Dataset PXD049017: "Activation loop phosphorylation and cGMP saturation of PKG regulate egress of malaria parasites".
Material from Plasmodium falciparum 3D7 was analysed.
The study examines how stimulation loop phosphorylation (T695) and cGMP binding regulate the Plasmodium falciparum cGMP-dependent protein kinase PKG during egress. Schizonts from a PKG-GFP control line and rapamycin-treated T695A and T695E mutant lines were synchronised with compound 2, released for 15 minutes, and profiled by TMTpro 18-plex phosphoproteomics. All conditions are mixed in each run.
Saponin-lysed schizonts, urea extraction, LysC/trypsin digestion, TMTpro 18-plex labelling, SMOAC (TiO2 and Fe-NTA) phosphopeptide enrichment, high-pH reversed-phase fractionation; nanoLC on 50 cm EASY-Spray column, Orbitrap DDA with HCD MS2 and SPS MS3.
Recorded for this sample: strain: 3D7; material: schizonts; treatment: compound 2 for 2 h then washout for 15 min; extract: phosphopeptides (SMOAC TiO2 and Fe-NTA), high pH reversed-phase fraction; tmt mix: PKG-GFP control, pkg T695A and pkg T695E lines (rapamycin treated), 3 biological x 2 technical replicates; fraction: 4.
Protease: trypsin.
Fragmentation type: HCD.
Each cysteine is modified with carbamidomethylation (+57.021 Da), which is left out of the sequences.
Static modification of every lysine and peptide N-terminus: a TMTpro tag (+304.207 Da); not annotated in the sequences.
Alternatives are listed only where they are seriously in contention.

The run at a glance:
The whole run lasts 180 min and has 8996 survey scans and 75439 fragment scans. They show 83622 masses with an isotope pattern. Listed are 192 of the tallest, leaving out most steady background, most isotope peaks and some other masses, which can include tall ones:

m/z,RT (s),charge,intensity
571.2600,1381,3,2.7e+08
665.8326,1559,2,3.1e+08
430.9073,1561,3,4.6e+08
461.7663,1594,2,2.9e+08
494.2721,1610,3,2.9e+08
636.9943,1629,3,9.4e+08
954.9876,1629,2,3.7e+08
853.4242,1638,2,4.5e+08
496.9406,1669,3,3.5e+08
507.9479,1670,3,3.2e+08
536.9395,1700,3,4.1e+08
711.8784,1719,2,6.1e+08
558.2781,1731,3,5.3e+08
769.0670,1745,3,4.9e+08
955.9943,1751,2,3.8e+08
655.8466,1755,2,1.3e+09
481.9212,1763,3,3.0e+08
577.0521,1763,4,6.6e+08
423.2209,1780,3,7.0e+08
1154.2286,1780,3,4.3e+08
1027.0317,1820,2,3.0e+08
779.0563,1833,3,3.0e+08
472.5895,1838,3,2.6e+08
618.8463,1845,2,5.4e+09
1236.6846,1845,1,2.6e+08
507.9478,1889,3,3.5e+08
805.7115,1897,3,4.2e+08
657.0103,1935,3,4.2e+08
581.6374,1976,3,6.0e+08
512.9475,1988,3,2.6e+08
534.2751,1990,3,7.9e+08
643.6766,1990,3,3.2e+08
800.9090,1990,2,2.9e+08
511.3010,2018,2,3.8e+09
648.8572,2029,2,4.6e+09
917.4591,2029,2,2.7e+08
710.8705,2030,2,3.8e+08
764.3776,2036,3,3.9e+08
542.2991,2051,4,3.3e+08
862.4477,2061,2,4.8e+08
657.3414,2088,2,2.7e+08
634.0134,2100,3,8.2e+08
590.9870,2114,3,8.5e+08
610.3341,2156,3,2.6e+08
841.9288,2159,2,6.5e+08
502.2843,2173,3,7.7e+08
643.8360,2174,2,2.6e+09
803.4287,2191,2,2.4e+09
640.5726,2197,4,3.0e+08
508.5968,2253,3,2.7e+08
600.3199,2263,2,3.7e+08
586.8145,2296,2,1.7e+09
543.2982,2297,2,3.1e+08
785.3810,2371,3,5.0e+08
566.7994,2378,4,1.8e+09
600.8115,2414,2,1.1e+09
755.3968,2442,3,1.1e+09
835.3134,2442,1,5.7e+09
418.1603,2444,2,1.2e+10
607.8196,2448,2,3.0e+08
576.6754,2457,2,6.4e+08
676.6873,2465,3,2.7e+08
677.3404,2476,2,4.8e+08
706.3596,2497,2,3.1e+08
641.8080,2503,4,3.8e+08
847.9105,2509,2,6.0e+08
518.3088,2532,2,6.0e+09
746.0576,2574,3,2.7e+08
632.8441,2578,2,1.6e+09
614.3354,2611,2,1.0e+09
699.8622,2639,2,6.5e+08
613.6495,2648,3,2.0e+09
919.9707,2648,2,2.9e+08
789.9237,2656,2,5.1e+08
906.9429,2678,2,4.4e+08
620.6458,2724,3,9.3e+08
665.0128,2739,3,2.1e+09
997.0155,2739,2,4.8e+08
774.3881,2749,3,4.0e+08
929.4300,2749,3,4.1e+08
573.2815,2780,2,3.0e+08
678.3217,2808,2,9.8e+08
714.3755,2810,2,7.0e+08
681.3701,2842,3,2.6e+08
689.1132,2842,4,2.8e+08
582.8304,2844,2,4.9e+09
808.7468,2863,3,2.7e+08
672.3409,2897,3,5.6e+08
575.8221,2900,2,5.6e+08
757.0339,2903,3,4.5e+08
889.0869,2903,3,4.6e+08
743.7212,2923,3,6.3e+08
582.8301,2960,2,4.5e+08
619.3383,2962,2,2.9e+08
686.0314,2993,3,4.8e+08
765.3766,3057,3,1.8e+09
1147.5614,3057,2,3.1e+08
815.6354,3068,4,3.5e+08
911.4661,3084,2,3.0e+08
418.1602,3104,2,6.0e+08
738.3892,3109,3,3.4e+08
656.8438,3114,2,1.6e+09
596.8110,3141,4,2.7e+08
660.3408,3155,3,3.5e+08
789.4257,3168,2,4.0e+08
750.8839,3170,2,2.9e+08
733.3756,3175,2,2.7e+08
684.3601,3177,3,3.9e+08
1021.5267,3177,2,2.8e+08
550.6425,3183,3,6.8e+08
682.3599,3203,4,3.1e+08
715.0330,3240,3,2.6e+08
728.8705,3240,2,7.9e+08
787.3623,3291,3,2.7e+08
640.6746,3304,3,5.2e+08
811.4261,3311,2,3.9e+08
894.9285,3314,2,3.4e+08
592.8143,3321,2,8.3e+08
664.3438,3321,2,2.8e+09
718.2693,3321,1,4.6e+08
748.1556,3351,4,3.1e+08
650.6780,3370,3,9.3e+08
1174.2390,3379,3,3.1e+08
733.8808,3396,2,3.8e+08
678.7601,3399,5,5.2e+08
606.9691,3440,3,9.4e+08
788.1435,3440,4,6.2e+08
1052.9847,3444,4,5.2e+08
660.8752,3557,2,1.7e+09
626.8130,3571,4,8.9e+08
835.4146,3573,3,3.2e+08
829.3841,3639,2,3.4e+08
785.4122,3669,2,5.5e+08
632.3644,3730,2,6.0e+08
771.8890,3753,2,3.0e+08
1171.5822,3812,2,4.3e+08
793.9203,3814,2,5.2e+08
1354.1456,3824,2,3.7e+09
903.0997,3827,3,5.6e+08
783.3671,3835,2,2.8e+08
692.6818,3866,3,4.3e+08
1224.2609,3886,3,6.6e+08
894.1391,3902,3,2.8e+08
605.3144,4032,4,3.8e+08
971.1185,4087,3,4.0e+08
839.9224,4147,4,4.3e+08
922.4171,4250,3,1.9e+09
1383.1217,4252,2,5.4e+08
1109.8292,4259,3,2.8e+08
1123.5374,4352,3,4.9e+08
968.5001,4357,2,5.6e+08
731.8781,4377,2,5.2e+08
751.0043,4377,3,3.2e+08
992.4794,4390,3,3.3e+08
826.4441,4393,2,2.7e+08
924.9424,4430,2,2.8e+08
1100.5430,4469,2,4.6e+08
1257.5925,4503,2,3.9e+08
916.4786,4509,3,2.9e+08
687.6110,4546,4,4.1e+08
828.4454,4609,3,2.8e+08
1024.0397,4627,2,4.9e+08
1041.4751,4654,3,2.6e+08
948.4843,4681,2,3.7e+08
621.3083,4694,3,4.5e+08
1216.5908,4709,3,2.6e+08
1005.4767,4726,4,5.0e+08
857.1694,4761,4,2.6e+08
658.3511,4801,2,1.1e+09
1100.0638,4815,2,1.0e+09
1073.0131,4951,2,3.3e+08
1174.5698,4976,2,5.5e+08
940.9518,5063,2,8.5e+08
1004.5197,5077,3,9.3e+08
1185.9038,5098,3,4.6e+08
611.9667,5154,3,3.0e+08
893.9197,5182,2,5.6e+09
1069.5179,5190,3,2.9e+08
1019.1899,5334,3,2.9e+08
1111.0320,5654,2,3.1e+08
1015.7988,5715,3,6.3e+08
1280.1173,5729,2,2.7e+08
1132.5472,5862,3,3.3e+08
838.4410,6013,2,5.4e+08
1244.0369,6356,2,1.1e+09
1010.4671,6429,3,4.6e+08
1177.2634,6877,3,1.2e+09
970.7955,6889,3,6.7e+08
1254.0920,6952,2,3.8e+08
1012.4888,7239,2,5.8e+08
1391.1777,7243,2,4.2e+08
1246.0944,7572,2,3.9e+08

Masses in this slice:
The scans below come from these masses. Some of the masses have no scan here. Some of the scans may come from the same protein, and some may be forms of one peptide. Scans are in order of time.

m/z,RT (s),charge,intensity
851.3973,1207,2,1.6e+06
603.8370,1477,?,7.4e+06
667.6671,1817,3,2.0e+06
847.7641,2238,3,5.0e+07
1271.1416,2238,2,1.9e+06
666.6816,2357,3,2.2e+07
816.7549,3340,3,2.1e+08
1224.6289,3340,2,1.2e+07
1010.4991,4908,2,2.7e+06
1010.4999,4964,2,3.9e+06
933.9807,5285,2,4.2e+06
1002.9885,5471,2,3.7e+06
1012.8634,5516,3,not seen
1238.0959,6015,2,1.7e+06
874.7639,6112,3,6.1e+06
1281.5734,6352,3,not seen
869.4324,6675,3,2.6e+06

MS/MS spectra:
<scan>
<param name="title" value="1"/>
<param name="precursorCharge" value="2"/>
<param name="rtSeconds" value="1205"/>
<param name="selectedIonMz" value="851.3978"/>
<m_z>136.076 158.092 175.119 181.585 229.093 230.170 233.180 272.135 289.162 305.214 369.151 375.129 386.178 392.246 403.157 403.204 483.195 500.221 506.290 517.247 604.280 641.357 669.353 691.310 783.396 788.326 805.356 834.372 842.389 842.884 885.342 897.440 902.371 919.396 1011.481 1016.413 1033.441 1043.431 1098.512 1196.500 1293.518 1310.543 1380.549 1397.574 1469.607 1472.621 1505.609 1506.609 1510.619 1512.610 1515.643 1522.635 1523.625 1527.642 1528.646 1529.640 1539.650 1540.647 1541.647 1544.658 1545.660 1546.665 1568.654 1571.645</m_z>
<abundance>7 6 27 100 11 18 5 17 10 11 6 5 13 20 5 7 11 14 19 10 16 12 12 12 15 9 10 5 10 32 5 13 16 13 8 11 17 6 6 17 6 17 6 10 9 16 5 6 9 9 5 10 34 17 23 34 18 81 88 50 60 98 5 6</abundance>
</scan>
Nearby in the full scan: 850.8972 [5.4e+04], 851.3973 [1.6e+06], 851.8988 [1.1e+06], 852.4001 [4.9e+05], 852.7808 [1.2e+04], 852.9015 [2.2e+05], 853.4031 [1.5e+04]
Peptide candidates: {"SNYNNNSSNNNR": "99%"}
Ions assigned: [(136.08, "imm. Y"), (158.09, "y1-NH3"), (175.12, "y1"), (272.14, "y2-NH3"), (289.16, "y2"), (305.21, "whole tag"), (386.18, "y3-NH3"), (392.25, "b1"), (403.16, "internal NNSS"), (403.20, "y3"), (500.22, "y4-NH3"), (506.29, "b2"), (517.25, "y4"), (604.28, "y5"), (641.36, "a3"), (669.35, "b3"), (691.31, "y6"), (783.40, "b4"), (788.33, "y7-NH3"), (805.36, "y7"), (842.39, "parent-H2O^2"), (842.88, "parent-NH3^2"), (897.44, "b5"), (902.37, "y8-NH3"), (919.40, "y8"), (1011.48, "b6"), (1016.41, "y9-NH3"), (1033.44, "y9"), (1098.51, "b7"), (1196.50, "y10"), (1293.52, "y11-NH3"), (1310.54, "y11")]

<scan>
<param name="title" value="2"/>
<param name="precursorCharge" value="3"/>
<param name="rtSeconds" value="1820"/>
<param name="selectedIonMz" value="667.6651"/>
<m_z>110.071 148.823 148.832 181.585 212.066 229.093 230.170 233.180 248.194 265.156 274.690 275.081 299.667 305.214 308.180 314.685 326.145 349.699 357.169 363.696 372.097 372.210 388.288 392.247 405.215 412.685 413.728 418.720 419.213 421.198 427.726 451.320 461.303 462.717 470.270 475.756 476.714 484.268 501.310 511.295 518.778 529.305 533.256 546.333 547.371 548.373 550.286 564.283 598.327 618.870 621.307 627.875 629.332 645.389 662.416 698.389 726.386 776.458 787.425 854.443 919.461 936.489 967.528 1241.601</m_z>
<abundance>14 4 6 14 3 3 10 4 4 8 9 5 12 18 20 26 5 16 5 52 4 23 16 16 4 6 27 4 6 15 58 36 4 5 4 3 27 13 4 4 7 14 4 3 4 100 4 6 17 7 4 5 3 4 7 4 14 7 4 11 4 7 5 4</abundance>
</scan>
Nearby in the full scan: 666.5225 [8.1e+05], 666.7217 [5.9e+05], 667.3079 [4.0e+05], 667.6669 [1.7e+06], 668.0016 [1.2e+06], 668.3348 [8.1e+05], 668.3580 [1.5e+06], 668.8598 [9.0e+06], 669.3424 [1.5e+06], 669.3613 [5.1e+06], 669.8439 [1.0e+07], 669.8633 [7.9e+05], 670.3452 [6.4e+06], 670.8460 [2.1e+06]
Peptide candidates: {"SHS(ph)QQLCNNPK": "99%"}
Ions assigned: [(110.07, "imm. H"), (229.09, "internal NN"), (265.16, "b2^2"), (274.69, "y2^2"), (275.08, "internal CN"), (299.67, "b3-H3PO4^2"), (305.21, "whole tag"), (326.15, "internal NNP"), (363.70, "b4-H3PO4^2"), (392.25, "b1"), (412.69, "b4^2"), (427.73, "b5-H3PO4^2"), (451.32, "y1"), (476.71, "b5^2"), (484.27, "b6-H3PO4^2"), (501.31, "a2"), (511.30, "b2-H2O"), (529.31, "b2"), (533.26, "b6^2"), (548.37, "y2"), (564.28, "b7-H3PO4^2"), (598.33, "b3-H3PO4"), (621.31, "b8-H3PO4^2"), (645.39, "y3-NH3"), (662.42, "y3"), (726.39, "b4-H3PO4"), (776.46, "y4"), (854.44, "b5-H3PO4"), (919.46, "y5-NH3"), (936.49, "y5"), (967.53, "b6-H3PO4"), (1241.60, "b8-H3PO4")]

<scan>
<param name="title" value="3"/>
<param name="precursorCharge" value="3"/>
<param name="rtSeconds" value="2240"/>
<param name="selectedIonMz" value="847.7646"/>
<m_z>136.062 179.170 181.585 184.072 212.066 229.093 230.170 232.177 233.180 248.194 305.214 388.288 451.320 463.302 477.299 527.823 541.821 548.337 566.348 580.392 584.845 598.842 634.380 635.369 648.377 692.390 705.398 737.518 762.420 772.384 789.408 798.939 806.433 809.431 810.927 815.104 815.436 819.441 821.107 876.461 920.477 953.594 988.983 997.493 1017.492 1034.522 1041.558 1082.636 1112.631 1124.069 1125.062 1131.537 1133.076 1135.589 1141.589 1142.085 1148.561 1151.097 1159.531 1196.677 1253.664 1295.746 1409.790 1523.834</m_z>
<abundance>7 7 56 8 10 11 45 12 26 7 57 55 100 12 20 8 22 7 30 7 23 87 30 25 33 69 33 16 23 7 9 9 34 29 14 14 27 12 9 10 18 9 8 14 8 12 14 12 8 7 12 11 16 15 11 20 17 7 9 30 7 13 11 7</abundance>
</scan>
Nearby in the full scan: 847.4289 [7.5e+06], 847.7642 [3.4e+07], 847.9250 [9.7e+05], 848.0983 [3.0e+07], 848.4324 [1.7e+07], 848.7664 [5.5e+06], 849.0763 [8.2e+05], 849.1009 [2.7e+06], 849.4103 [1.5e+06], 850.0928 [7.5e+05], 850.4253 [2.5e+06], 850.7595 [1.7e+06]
Peptide candidates: {"KSEENVNNNNGS(ph)DK": "99%"}
Ions assigned: [(229.09, "internal NN"), (305.21, "whole tag"), (451.32, "y1"), (477.30, "b3^2"), (541.82, "b4^2"), (548.34, "y2-H2O"), (566.35, "y2"), (598.84, "b5^2"), (635.37, "y3-H3PO4"), (648.38, "b6^2"), (692.39, "y4-H3PO4"), (705.40, "b7^2"), (737.52, "b1"), (762.42, "b8^2"), (806.43, "y5-H3PO4"), (810.93, "b9-NH3^2"), (815.10, "parent-H3PO4^3"), (815.44, "parent-H3PO4^3 iso1"), (819.44, "b9^2"), (876.46, "b10^2"), (920.48, "y6-H3PO4"), (953.59, "b3"), (1034.52, "y7-H3PO4"), (1082.64, "b4"), (1148.56, "y8-H3PO4"), (1196.68, "b5"), (1295.75, "b6"), (1409.79, "b7"), (1523.83, "b8")]

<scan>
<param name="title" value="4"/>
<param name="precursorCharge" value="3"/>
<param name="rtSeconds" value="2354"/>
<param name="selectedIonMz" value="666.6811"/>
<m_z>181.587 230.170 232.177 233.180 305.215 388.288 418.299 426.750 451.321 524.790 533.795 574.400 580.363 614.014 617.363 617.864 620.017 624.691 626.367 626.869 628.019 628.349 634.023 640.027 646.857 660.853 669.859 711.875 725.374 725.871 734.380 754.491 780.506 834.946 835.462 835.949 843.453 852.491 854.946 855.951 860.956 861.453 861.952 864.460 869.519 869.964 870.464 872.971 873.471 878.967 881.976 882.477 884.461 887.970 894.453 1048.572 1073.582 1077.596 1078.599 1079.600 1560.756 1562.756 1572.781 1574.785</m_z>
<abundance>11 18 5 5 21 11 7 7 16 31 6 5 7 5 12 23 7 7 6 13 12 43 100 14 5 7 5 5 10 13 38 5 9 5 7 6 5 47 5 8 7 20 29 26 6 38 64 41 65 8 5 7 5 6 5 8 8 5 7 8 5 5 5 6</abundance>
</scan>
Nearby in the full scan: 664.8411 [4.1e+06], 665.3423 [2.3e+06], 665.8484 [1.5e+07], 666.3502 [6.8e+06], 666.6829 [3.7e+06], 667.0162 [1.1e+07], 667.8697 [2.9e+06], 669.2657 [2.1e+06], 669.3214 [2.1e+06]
Peptide candidates: {"IRYDS(ph)RNEEK": "99%"}
Ions assigned: [(305.22, "whole tag"), (418.30, "b1"), (426.75, "b4^2"), (451.32, "y1"), (524.79, "y6-H3PO4^2"), (574.40, "b2"), (580.36, "y2"), (634.02, "parent-H3PO4^3"), (660.85, "b8-H3PO4^2"), (725.37, "b9-H3PO4^2"), (725.87, "b9-H3PO4^2 iso1"), (835.46, "b4-NH3"), (852.49, "b4"), (1048.57, "y6-H3PO4")]

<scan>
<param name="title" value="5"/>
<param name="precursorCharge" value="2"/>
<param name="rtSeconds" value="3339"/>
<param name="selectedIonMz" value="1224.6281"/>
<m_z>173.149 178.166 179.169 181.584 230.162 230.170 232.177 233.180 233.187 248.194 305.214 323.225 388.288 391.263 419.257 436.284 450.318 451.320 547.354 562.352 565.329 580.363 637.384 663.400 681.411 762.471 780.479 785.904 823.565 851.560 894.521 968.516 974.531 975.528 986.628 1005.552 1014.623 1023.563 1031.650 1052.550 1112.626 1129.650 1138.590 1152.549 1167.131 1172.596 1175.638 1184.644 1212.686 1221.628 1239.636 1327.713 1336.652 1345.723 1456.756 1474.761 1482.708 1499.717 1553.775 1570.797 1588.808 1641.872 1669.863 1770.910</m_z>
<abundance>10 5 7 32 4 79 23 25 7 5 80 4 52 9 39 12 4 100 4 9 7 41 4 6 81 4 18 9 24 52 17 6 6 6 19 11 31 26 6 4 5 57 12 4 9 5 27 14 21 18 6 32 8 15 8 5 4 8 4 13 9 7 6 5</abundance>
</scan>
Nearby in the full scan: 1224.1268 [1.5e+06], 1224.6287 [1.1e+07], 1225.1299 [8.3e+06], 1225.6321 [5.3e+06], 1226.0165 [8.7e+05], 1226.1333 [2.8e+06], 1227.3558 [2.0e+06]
Peptide candidates: {"NKYDT(ph)DENVTEK": "99%"}
Ions assigned: [(305.21, "whole tag"), (391.26, "a1"), (419.26, "b1"), (451.32, "y1"), (562.35, "y2-H2O"), (580.36, "y2"), (663.40, "y3-H2O"), (681.41, "y3"), (762.47, "y4-H2O"), (780.48, "y4"), (785.90, "b8-H3PO4^2"), (823.57, "a2"), (851.56, "b2"), (894.52, "y5"), (986.63, "a3"), (1005.55, "y6-H2O"), (1014.62, "b3"), (1023.56, "y6"), (1112.63, "b4-NH3"), (1129.65, "b4"), (1138.59, "y7"), (1175.64, "parent-H3PO4^2"), (1212.69, "b5-H3PO4"), (1221.63, "y8-H3PO4"), (1327.71, "b6-H3PO4"), (1336.65, "y9-H3PO4"), (1456.76, "b7-H3PO4"), (1499.72, "y10-H3PO4"), (1570.80, "b8-H3PO4"), (1669.86, "b9-H3PO4"), (1770.91, "b10-H3PO4")]

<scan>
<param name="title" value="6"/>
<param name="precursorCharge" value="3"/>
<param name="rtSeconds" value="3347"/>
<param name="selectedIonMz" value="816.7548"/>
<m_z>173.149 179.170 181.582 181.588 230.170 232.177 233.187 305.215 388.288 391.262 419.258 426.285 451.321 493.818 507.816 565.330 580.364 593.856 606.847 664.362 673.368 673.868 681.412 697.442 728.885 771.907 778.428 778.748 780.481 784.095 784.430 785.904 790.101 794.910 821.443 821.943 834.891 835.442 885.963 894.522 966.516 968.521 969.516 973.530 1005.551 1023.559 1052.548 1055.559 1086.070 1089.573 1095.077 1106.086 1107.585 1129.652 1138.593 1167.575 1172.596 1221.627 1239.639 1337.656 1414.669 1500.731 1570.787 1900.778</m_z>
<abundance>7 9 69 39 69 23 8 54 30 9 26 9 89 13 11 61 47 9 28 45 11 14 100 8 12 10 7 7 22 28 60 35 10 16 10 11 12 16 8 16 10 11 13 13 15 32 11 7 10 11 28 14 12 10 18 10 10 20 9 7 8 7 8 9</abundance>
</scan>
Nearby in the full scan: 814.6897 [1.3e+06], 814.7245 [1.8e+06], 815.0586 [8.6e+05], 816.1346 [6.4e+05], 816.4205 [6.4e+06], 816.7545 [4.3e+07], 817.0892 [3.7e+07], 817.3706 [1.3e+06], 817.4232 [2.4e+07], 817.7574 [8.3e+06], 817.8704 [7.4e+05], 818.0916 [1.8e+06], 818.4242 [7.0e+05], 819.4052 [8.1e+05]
The same neutral mass as scan 5, at another charge and at about the same time. The peaks in common include that scan's b4, y1, y2, y3, y4, y5, y6 and y7.
Peptide candidates: {"NKYDT(ph)DENVTEK": "99%"}
Ions assigned: [(305.22, "whole tag"), (391.26, "a1"), (419.26, "b1"), (426.29, "b2^2"), (451.32, "y1"), (507.82, "b3^2"), (565.33, "b4^2"), (580.36, "y2"), (606.85, "b5-H3PO4^2"), (664.36, "b6-H3PO4^2"), (681.41, "y3"), (728.89, "b7-H3PO4^2"), (780.48, "y4"), (784.10, "parent-H3PO4^3"), (784.43, "parent-H3PO4^3 iso1"), (785.90, "b8-H3PO4^2"), (834.89, "b8^2"), (835.44, "b9-H3PO4^2"), (885.96, "b10-H3PO4^2"), (894.52, "y5"), (966.52, "y11-H3PO4^2"), (1005.55, "y6-H2O"), (1023.56, "y6"), (1129.65, "b4"), (1138.59, "y7"), (1221.63, "y8-H3PO4")]

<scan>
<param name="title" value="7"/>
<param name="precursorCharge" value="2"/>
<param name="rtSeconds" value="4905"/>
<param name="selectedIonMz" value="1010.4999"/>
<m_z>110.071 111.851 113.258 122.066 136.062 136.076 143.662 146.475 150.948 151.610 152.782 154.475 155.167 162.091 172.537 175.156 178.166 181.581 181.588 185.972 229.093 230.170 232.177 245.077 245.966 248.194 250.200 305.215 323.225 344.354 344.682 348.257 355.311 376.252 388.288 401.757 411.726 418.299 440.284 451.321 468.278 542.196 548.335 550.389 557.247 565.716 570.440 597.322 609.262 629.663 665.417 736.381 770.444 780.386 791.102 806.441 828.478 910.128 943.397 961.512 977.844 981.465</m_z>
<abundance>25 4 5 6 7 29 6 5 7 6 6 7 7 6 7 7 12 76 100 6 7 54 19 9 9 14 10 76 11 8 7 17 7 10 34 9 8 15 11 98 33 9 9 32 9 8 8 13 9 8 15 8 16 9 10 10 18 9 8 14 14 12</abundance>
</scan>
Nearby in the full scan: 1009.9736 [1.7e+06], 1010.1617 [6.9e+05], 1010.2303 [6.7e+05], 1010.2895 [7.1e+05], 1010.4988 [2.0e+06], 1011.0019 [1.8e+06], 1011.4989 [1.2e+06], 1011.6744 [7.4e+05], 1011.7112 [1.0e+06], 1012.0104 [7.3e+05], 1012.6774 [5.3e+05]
Peptide candidates: {"YENS(ph)SNIYDVK": "65%", "YENSS(ph)NIYDVK": "30%"}
These differ only in where the modification sits.
Ions assigned for the first candidate: [(136.08, "imm. Y"), (305.22, "whole tag"), (440.28, "a1"), (451.32, "y1"), (468.28, "b1"), (550.39, "y2"), (597.32, "b2"), (665.42, "y3"), (780.39, "b4-H3PO4"), (828.48, "y4"), (961.51, "parent-H3PO4^2"), (981.47, "b6-H3PO4")]

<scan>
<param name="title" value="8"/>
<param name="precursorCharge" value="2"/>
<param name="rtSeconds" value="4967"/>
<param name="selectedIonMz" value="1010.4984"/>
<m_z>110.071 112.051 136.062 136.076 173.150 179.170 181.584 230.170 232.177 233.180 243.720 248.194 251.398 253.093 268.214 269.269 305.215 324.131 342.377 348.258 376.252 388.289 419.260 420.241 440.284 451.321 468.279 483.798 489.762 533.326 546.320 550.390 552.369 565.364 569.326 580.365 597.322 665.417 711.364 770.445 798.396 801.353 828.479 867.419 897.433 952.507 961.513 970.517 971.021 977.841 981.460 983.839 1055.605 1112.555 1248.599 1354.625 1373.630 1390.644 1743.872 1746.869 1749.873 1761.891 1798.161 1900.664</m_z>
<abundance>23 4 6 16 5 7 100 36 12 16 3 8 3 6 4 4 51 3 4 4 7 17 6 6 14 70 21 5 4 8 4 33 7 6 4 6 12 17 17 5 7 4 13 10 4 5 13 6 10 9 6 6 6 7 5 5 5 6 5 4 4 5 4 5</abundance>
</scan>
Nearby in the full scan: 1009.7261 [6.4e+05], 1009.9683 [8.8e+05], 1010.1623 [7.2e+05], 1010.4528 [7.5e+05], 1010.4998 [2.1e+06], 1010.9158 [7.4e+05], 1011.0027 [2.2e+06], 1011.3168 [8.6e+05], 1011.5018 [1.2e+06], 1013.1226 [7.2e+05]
Peptide candidates: {"YENSS(ph)NIYDVK": "98%"}
Ions assigned: [(136.08, "imm. Y"), (305.22, "whole tag"), (440.28, "a1"), (451.32, "y1"), (468.28, "b1"), (550.39, "y2"), (569.33, "a2"), (597.32, "b2"), (665.42, "y3"), (711.36, "b3"), (798.40, "b4"), (828.48, "y4"), (867.42, "b5-H3PO4"), (961.51, "parent-H3PO4^2"), (981.46, "b6-H3PO4"), (1055.61, "y6")]

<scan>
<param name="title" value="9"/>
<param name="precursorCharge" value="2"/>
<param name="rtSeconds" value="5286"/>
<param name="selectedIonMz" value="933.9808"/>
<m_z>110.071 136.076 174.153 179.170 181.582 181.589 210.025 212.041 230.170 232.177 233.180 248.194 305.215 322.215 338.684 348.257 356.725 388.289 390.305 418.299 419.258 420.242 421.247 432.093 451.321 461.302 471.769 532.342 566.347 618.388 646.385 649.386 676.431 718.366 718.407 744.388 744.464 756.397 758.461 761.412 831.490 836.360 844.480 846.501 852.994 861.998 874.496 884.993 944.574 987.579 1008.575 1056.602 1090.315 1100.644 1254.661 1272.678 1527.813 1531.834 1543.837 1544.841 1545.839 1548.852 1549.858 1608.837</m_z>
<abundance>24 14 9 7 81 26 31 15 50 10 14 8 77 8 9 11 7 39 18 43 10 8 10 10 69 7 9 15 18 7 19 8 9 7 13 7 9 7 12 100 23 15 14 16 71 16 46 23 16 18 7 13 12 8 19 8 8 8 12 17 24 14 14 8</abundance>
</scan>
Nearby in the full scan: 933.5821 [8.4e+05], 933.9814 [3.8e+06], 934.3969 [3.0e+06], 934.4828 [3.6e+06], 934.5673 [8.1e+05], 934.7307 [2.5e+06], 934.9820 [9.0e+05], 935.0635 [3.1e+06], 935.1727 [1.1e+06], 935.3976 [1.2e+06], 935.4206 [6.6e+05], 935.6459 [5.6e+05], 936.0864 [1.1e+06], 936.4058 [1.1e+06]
Peptide candidates: {"LNNDILS(ph)M(ox)DK": "99%"}
Ions assigned: [(305.22, "whole tag"), (390.31, "a1"), (418.30, "b1"), (451.32, "y1"), (532.34, "b2"), (566.35, "y2"), (618.39, "a3"), (646.39, "b3"), (649.39, "y3-CH4SO"), (744.39, "b4-NH3"), (761.41, "b4"), (846.50, "a5"), (874.50, "b5"), (884.99, "parent-H3PO4^2"), (987.58, "b6"), (1008.58, "y6-H3PO4"), (1056.60, "b7-H3PO4")]

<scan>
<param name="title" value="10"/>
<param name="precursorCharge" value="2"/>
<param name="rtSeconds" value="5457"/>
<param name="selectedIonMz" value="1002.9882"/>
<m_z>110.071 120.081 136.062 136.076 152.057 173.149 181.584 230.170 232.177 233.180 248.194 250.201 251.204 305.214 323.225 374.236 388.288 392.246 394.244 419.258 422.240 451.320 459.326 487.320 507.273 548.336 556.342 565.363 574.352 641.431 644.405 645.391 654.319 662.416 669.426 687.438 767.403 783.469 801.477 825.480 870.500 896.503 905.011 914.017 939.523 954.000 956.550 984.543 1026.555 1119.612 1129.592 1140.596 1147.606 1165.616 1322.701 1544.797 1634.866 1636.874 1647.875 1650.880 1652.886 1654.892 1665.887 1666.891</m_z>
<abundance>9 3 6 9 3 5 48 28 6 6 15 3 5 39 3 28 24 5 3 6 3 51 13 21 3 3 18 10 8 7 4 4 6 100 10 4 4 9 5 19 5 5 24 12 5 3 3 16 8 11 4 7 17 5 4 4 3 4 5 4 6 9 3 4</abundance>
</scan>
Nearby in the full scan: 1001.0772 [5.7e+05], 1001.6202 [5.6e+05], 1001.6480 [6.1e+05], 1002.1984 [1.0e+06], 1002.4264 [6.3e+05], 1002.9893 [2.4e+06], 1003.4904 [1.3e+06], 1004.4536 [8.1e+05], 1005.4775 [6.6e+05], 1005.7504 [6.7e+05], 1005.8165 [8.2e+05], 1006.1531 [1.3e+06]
Peptide candidates: {"S(ph)ISINS(ph)NYPNK": "70%", "S(ph)IS(ph)INSNYPNK": "25%"}
These differ only in where the modification sits.
Ions assigned for the first candidate: [(136.08, "imm. Y"), (305.21, "whole tag"), (451.32, "y1"), (487.32, "b2-H3PO4"), (548.34, "y2-NH3"), (565.36, "y2"), (574.35, "b3-H3PO4"), (644.41, "y3-H2O"), (645.39, "y3-NH3"), (654.32, "b3-H2O"), (662.42, "y3"), (687.44, "b4-H3PO4"), (767.40, "b4-H2O"), (801.48, "b5-H3PO4"), (825.48, "y4"), (939.52, "y5"), (954.00, "parent-H3PO4^2"), (1322.70, "y9-H3PO4")]

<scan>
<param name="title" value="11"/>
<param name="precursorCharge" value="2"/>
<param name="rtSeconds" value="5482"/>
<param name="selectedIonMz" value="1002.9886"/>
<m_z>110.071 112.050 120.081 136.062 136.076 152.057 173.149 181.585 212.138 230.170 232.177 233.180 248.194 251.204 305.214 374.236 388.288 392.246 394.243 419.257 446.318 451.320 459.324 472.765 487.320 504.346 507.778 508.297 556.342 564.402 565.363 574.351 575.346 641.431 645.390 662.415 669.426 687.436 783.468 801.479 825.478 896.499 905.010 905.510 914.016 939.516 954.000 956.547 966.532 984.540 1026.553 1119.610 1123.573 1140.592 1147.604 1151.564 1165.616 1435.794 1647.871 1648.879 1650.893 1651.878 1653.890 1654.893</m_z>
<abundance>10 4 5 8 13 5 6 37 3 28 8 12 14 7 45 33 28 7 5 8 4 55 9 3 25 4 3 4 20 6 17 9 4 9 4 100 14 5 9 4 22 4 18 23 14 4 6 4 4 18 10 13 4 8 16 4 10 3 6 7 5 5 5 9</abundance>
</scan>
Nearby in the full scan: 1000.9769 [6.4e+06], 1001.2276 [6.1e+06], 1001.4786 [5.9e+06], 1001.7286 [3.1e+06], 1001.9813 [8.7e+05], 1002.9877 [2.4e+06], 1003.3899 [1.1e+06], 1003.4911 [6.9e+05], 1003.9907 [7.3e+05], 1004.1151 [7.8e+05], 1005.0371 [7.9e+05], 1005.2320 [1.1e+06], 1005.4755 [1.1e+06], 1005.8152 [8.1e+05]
Peptide candidates: {"S(ph)ISINS(ph)NYPNK": "60%", "SIS(ph)INS(ph)NYPNK": "35%", "S(ph)IS(ph)INSNYPNK": "5%"}
These differ only in where the modification sits.
Ions assigned for the first candidate: [(136.08, "imm. Y"), (305.21, "whole tag"), (451.32, "y1"), (487.32, "b2-H3PO4"), (565.36, "y2"), (574.35, "b3-H3PO4"), (645.39, "y3-NH3"), (662.42, "y3"), (687.44, "b4-H3PO4"), (801.48, "b5-H3PO4"), (825.48, "y4"), (939.52, "y5"), (954.00, "parent-H3PO4^2"), (1435.79, "y10-H3PO4")]

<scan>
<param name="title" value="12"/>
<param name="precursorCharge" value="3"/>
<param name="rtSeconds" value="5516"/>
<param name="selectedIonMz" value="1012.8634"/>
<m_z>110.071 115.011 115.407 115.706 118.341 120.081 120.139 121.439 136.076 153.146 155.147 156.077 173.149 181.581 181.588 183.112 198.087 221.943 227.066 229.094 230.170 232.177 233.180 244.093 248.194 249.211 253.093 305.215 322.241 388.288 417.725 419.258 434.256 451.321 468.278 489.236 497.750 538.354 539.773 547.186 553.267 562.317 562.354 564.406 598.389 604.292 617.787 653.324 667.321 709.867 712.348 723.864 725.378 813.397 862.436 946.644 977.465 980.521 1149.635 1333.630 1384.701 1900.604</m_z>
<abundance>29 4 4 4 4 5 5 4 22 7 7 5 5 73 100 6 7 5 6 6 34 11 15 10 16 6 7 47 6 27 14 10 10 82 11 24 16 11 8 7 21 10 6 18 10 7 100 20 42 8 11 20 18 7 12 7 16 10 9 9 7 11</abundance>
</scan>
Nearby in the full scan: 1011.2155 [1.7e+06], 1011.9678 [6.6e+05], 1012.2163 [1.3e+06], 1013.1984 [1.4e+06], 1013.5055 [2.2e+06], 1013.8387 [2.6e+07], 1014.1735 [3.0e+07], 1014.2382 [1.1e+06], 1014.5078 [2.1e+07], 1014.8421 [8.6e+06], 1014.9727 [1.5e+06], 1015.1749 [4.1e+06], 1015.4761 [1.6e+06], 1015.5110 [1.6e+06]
Peptide candidates: {"EQYHDQEVLLEAQNNDEILK": "99%"}
Ions assigned: [(110.07, "imm. H"), (136.08, "imm. Y"), (229.09, "internal NN"), (244.09, "internal DQ"), (253.09, "internal HD"), (305.22, "whole tag"), (434.26, "b1"), (451.32, "y1"), (489.24, "b5^2"), (553.27, "b6^2"), (562.32, "b2"), (564.41, "y2"), (617.79, "b7^2"), (667.32, "b8^2"), (723.86, "b9^2"), (725.38, "b3"), (862.44, "b4"), (977.47, "b5"), (1149.64, "y7"), (1333.63, "b8")]

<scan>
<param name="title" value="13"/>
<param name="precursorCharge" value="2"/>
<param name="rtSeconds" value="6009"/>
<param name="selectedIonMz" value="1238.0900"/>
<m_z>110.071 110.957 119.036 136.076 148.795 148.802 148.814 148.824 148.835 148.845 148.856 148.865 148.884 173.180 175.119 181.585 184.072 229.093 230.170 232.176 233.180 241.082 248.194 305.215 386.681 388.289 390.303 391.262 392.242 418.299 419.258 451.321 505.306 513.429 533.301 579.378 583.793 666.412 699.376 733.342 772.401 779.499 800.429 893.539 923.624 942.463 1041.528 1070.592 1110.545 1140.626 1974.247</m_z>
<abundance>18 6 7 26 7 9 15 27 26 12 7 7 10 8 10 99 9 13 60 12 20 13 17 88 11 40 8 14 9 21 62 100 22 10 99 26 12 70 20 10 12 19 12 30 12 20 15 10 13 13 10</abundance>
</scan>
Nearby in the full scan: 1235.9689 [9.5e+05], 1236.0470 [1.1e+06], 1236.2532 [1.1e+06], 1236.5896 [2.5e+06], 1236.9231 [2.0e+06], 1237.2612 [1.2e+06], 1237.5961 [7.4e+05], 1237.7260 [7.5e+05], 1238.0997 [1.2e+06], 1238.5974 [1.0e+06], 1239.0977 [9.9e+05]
Peptide candidates: {"NNPS(ph)ENVS(ph)YINISQK": "70%", "NNPS(ph)ENVSY(ph)INISQK": "25%"}
These differ only in where the modification sits.
Ions assigned for the first candidate: [(136.08, "imm. Y"), (305.22, "whole tag"), (391.26, "a1"), (419.26, "b1"), (451.32, "y1"), (505.31, "a2"), (533.30, "b2"), (579.38, "y2"), (666.41, "y3"), (699.38, "b4-H3PO4"), (779.50, "y4"), (893.54, "y5"), (942.46, "b6-H3PO4"), (1041.53, "b7-H3PO4")]

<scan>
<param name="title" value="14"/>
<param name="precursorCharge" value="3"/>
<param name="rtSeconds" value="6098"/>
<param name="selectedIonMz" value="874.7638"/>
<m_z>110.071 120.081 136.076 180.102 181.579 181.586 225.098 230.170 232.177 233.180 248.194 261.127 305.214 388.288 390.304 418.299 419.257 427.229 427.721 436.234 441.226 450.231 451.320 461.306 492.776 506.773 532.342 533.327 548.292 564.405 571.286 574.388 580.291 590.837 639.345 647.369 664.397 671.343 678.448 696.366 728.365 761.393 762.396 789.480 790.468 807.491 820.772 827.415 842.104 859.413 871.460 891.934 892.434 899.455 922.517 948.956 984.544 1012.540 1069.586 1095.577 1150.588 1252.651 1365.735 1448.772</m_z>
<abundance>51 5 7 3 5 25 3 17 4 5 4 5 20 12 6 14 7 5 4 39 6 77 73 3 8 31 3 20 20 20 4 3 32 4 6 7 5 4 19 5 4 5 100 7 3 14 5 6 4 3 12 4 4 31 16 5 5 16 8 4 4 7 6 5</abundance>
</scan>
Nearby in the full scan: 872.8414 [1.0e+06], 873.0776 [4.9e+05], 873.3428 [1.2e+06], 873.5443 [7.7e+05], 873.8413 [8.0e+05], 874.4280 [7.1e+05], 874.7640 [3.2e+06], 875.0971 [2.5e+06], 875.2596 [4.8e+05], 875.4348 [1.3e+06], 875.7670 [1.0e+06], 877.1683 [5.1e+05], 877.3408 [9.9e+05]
Peptide candidates: {"IDNDHLM(ox)IS(ph)NFDENIK": "99%"}
Ions assigned: [(110.07, "imm. H"), (120.08, "imm. F"), (261.13, "internal LM(ox)"), (305.21, "whole tag"), (390.30, "a1"), (418.30, "b1"), (441.23, "b5-H2O^2"), (450.23, "b5^2"), (451.32, "y1"), (506.77, "b6^2"), (533.33, "b2"), (564.41, "y2"), (571.29, "b7-H2O^2"), (580.29, "b7^2"), (647.37, "b3"), (671.34, "b9-H3PO4^2"), (678.45, "y3"), (728.37, "b10-H3PO4^2"), (762.40, "b4"), (789.48, "y4-H2O"), (790.47, "y4-NH3"), (807.49, "y4"), (842.10, "parent-H3PO4^3"), (859.41, "b12-H3PO4^2"), (871.46, "a5"), (899.46, "b5"), (922.52, "y5"), (984.54, "a6"), (1012.54, "b6"), (1069.59, "y6"), (1095.58, "b7-CH4SO"), (1252.65, "y8-H3PO4"), (1365.74, "y9-H3PO4")]

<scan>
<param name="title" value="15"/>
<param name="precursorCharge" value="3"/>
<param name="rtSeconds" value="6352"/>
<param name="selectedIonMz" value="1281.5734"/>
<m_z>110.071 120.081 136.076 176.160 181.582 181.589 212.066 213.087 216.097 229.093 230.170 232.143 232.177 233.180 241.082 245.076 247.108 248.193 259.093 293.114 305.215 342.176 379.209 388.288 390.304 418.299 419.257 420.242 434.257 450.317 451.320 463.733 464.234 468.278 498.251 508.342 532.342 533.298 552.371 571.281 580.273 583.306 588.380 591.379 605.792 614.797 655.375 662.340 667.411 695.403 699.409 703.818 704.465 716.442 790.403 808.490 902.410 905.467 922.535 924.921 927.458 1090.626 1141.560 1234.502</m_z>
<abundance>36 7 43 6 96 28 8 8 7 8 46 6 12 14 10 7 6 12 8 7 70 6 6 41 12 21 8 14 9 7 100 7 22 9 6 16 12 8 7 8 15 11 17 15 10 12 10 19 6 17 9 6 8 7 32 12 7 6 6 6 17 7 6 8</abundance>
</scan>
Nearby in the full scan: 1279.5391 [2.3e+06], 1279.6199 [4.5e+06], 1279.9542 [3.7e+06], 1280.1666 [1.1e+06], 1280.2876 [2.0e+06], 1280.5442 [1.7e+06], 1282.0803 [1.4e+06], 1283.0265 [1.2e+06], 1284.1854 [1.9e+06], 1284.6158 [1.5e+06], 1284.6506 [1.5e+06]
Peptide candidates: {"NNEQHVDSLYDDNYTY(ph)ESIENM(ox)IM(ox)GK": "35%", "NNEQHVDSLYDDNY(ph)TYESIENM(ox)IM(ox)GK": "20%", "NNEQHVDSLYDDNYTYES(ph)IENM(ox)IM(ox)GK": "20%", "NNEQHVDSLYDDNYT(ph)YESIENM(ox)IM(ox)GK": "5%"}
These differ only in where the modification sits.
Ions assigned for the first candidate: [(110.07, "imm. H"), (136.08, "imm. Y"), (305.22, "whole tag"), (419.26, "b1"), (451.32, "y1"), (464.23, "b5^2"), (508.34, "y2"), (533.30, "b2"), (571.28, "b7^2"), (591.38, "y3-CH4SO"), (605.79, "b8-H2O^2"), (614.80, "b8^2"), (655.38, "y3"), (662.34, "b3"), (704.47, "y4-CH4SO"), (790.40, "b4"), (924.92, "b13^2"), (927.46, "b5"), (1141.56, "b7"), (1234.50, "b17-NH3^2")]

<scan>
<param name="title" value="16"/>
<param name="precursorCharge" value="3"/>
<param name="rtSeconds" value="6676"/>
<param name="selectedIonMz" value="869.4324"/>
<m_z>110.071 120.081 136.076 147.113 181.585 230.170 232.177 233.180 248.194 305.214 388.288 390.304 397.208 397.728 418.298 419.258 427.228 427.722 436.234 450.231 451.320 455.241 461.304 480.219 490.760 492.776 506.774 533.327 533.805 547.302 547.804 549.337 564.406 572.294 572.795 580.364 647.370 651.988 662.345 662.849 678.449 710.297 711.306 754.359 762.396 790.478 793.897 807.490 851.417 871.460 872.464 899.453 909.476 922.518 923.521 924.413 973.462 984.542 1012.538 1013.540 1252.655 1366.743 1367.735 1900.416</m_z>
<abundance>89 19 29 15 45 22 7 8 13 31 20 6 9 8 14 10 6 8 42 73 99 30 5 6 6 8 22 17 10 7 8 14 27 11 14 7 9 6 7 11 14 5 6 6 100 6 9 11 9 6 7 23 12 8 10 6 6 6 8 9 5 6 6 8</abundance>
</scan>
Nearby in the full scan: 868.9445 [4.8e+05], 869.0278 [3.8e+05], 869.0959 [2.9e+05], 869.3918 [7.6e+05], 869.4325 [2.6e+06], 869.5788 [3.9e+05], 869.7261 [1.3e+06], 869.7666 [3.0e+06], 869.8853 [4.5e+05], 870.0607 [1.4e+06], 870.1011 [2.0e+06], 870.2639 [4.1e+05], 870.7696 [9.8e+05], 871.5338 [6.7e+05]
Relative to scan 14, this peptide measures about 15.99 Da lighter. Recurring here: that scan's b5^2, b6, b6^2, y1, y2, y3, y4 and y5. Moved by the same mass, divided by the ion's charge: that scan's b7^2 to 572.29.
Peptide candidates: {"IDNDHLMIS(ph)NFDENIK": "99%"}
Ions assigned: [(110.07, "imm. H"), (120.08, "imm. F"), (305.21, "whole tag"), (390.30, "a1"), (418.30, "b1"), (450.23, "b5^2"), (451.32, "y1"), (480.22, "internal NDHL"), (506.77, "b6^2"), (533.33, "b2"), (564.41, "y2"), (572.29, "b7^2"), (572.80, "b7^2 iso1"), (647.37, "b3"), (678.45, "y3"), (762.40, "b4"), (793.90, "b11-H3PO4^2"), (807.49, "y4"), (851.42, "b12-H3PO4^2"), (871.46, "a5"), (899.45, "b5"), (922.52, "y5"), (984.54, "a6"), (1012.54, "b6"), (1013.54, "b6 iso1"), (1252.66, "y8-H3PO4")]

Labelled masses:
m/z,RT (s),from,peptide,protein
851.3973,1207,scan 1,SNYNNNSSNNNR,Uncharacterized protein (Q8IKJ2)
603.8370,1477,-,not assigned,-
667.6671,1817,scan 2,SHS(ph)QQLCNNPK,Uncharacterized protein (Q8IKJ2)
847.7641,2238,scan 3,KSEENVNNNNGS(ph)DK,Uncharacterized protein (Q8IKJ2)
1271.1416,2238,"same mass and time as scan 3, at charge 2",KSEENVNNNNGS(ph)DK,Uncharacterized protein (Q8IKJ2)
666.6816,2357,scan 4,IRYDS(ph)RNEEK,"Calcium/calmodulin-dependent protein kinase, putative (Q8IIV3)"
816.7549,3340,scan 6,NKYDT(ph)DENVTEK,Uncharacterized protein (Q8IKJ2)
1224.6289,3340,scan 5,NKYDT(ph)DENVTEK,Uncharacterized protein (Q8IKJ2)
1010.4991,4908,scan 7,YENS(ph)SNIYDVK (site uncertain),Uncharacterized protein (Q8IKJ2)
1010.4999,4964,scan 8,YENSS(ph)NIYDVK,Uncharacterized protein (Q8IKJ2)
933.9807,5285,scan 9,LNNDILS(ph)M(ox)DK,Uncharacterized protein (Q8IKJ2)
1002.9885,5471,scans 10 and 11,S(ph)ISINS(ph)NYPNK (site uncertain),"Calcium/calmodulin-dependent protein kinase, putative (Q8IIV3)"
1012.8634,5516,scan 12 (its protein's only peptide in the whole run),EQYHDQEVLLEAQNNDEILK,"Ribonucleoside-diphosphate reductase small chain, putative (Q8IJN8) (rests on one peptide)"
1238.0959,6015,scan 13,NNPS(ph)ENVS(ph)YINISQK (site uncertain),Uncharacterized protein (Q8IKJ2)
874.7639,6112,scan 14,IDNDHLM(ox)IS(ph)NFDENIK,Uncharacterized protein (Q8IKJ2)
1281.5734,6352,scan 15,NNEQHVDSLYDDNYTY(ph)ESIENM(ox)IM(ox)GK (only a guess),"Calcium/calmodulin-dependent protein kinase, putative (Q8IIV3), if the peptide is right"
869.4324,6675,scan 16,IDNDHLMIS(ph)NFDENIK,Uncharacterized protein (Q8IKJ2)

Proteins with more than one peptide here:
- Scans 1, 2, 3, 5, 6, 7, 8, 9, 13, 14 and 16: 8 peptides of Uncharacterized protein (PF3D7_1464500, Q8IKJ2). These scans cover residues 220-234, 268-279, 293-302, 496-507, 1163-1173, 1187-1202, 1329-1342 and 1361-1371 of its 3251 residues.
- Scans 4, 10 and 11: 2 peptides of Calcium/calmodulin-dependent protein kinase, putative (PF3D7_1104900, Q8IIV3). These scans cover residues 23-33 and 1352-1361 of its 1620 residues. Scan 15 may belong here too.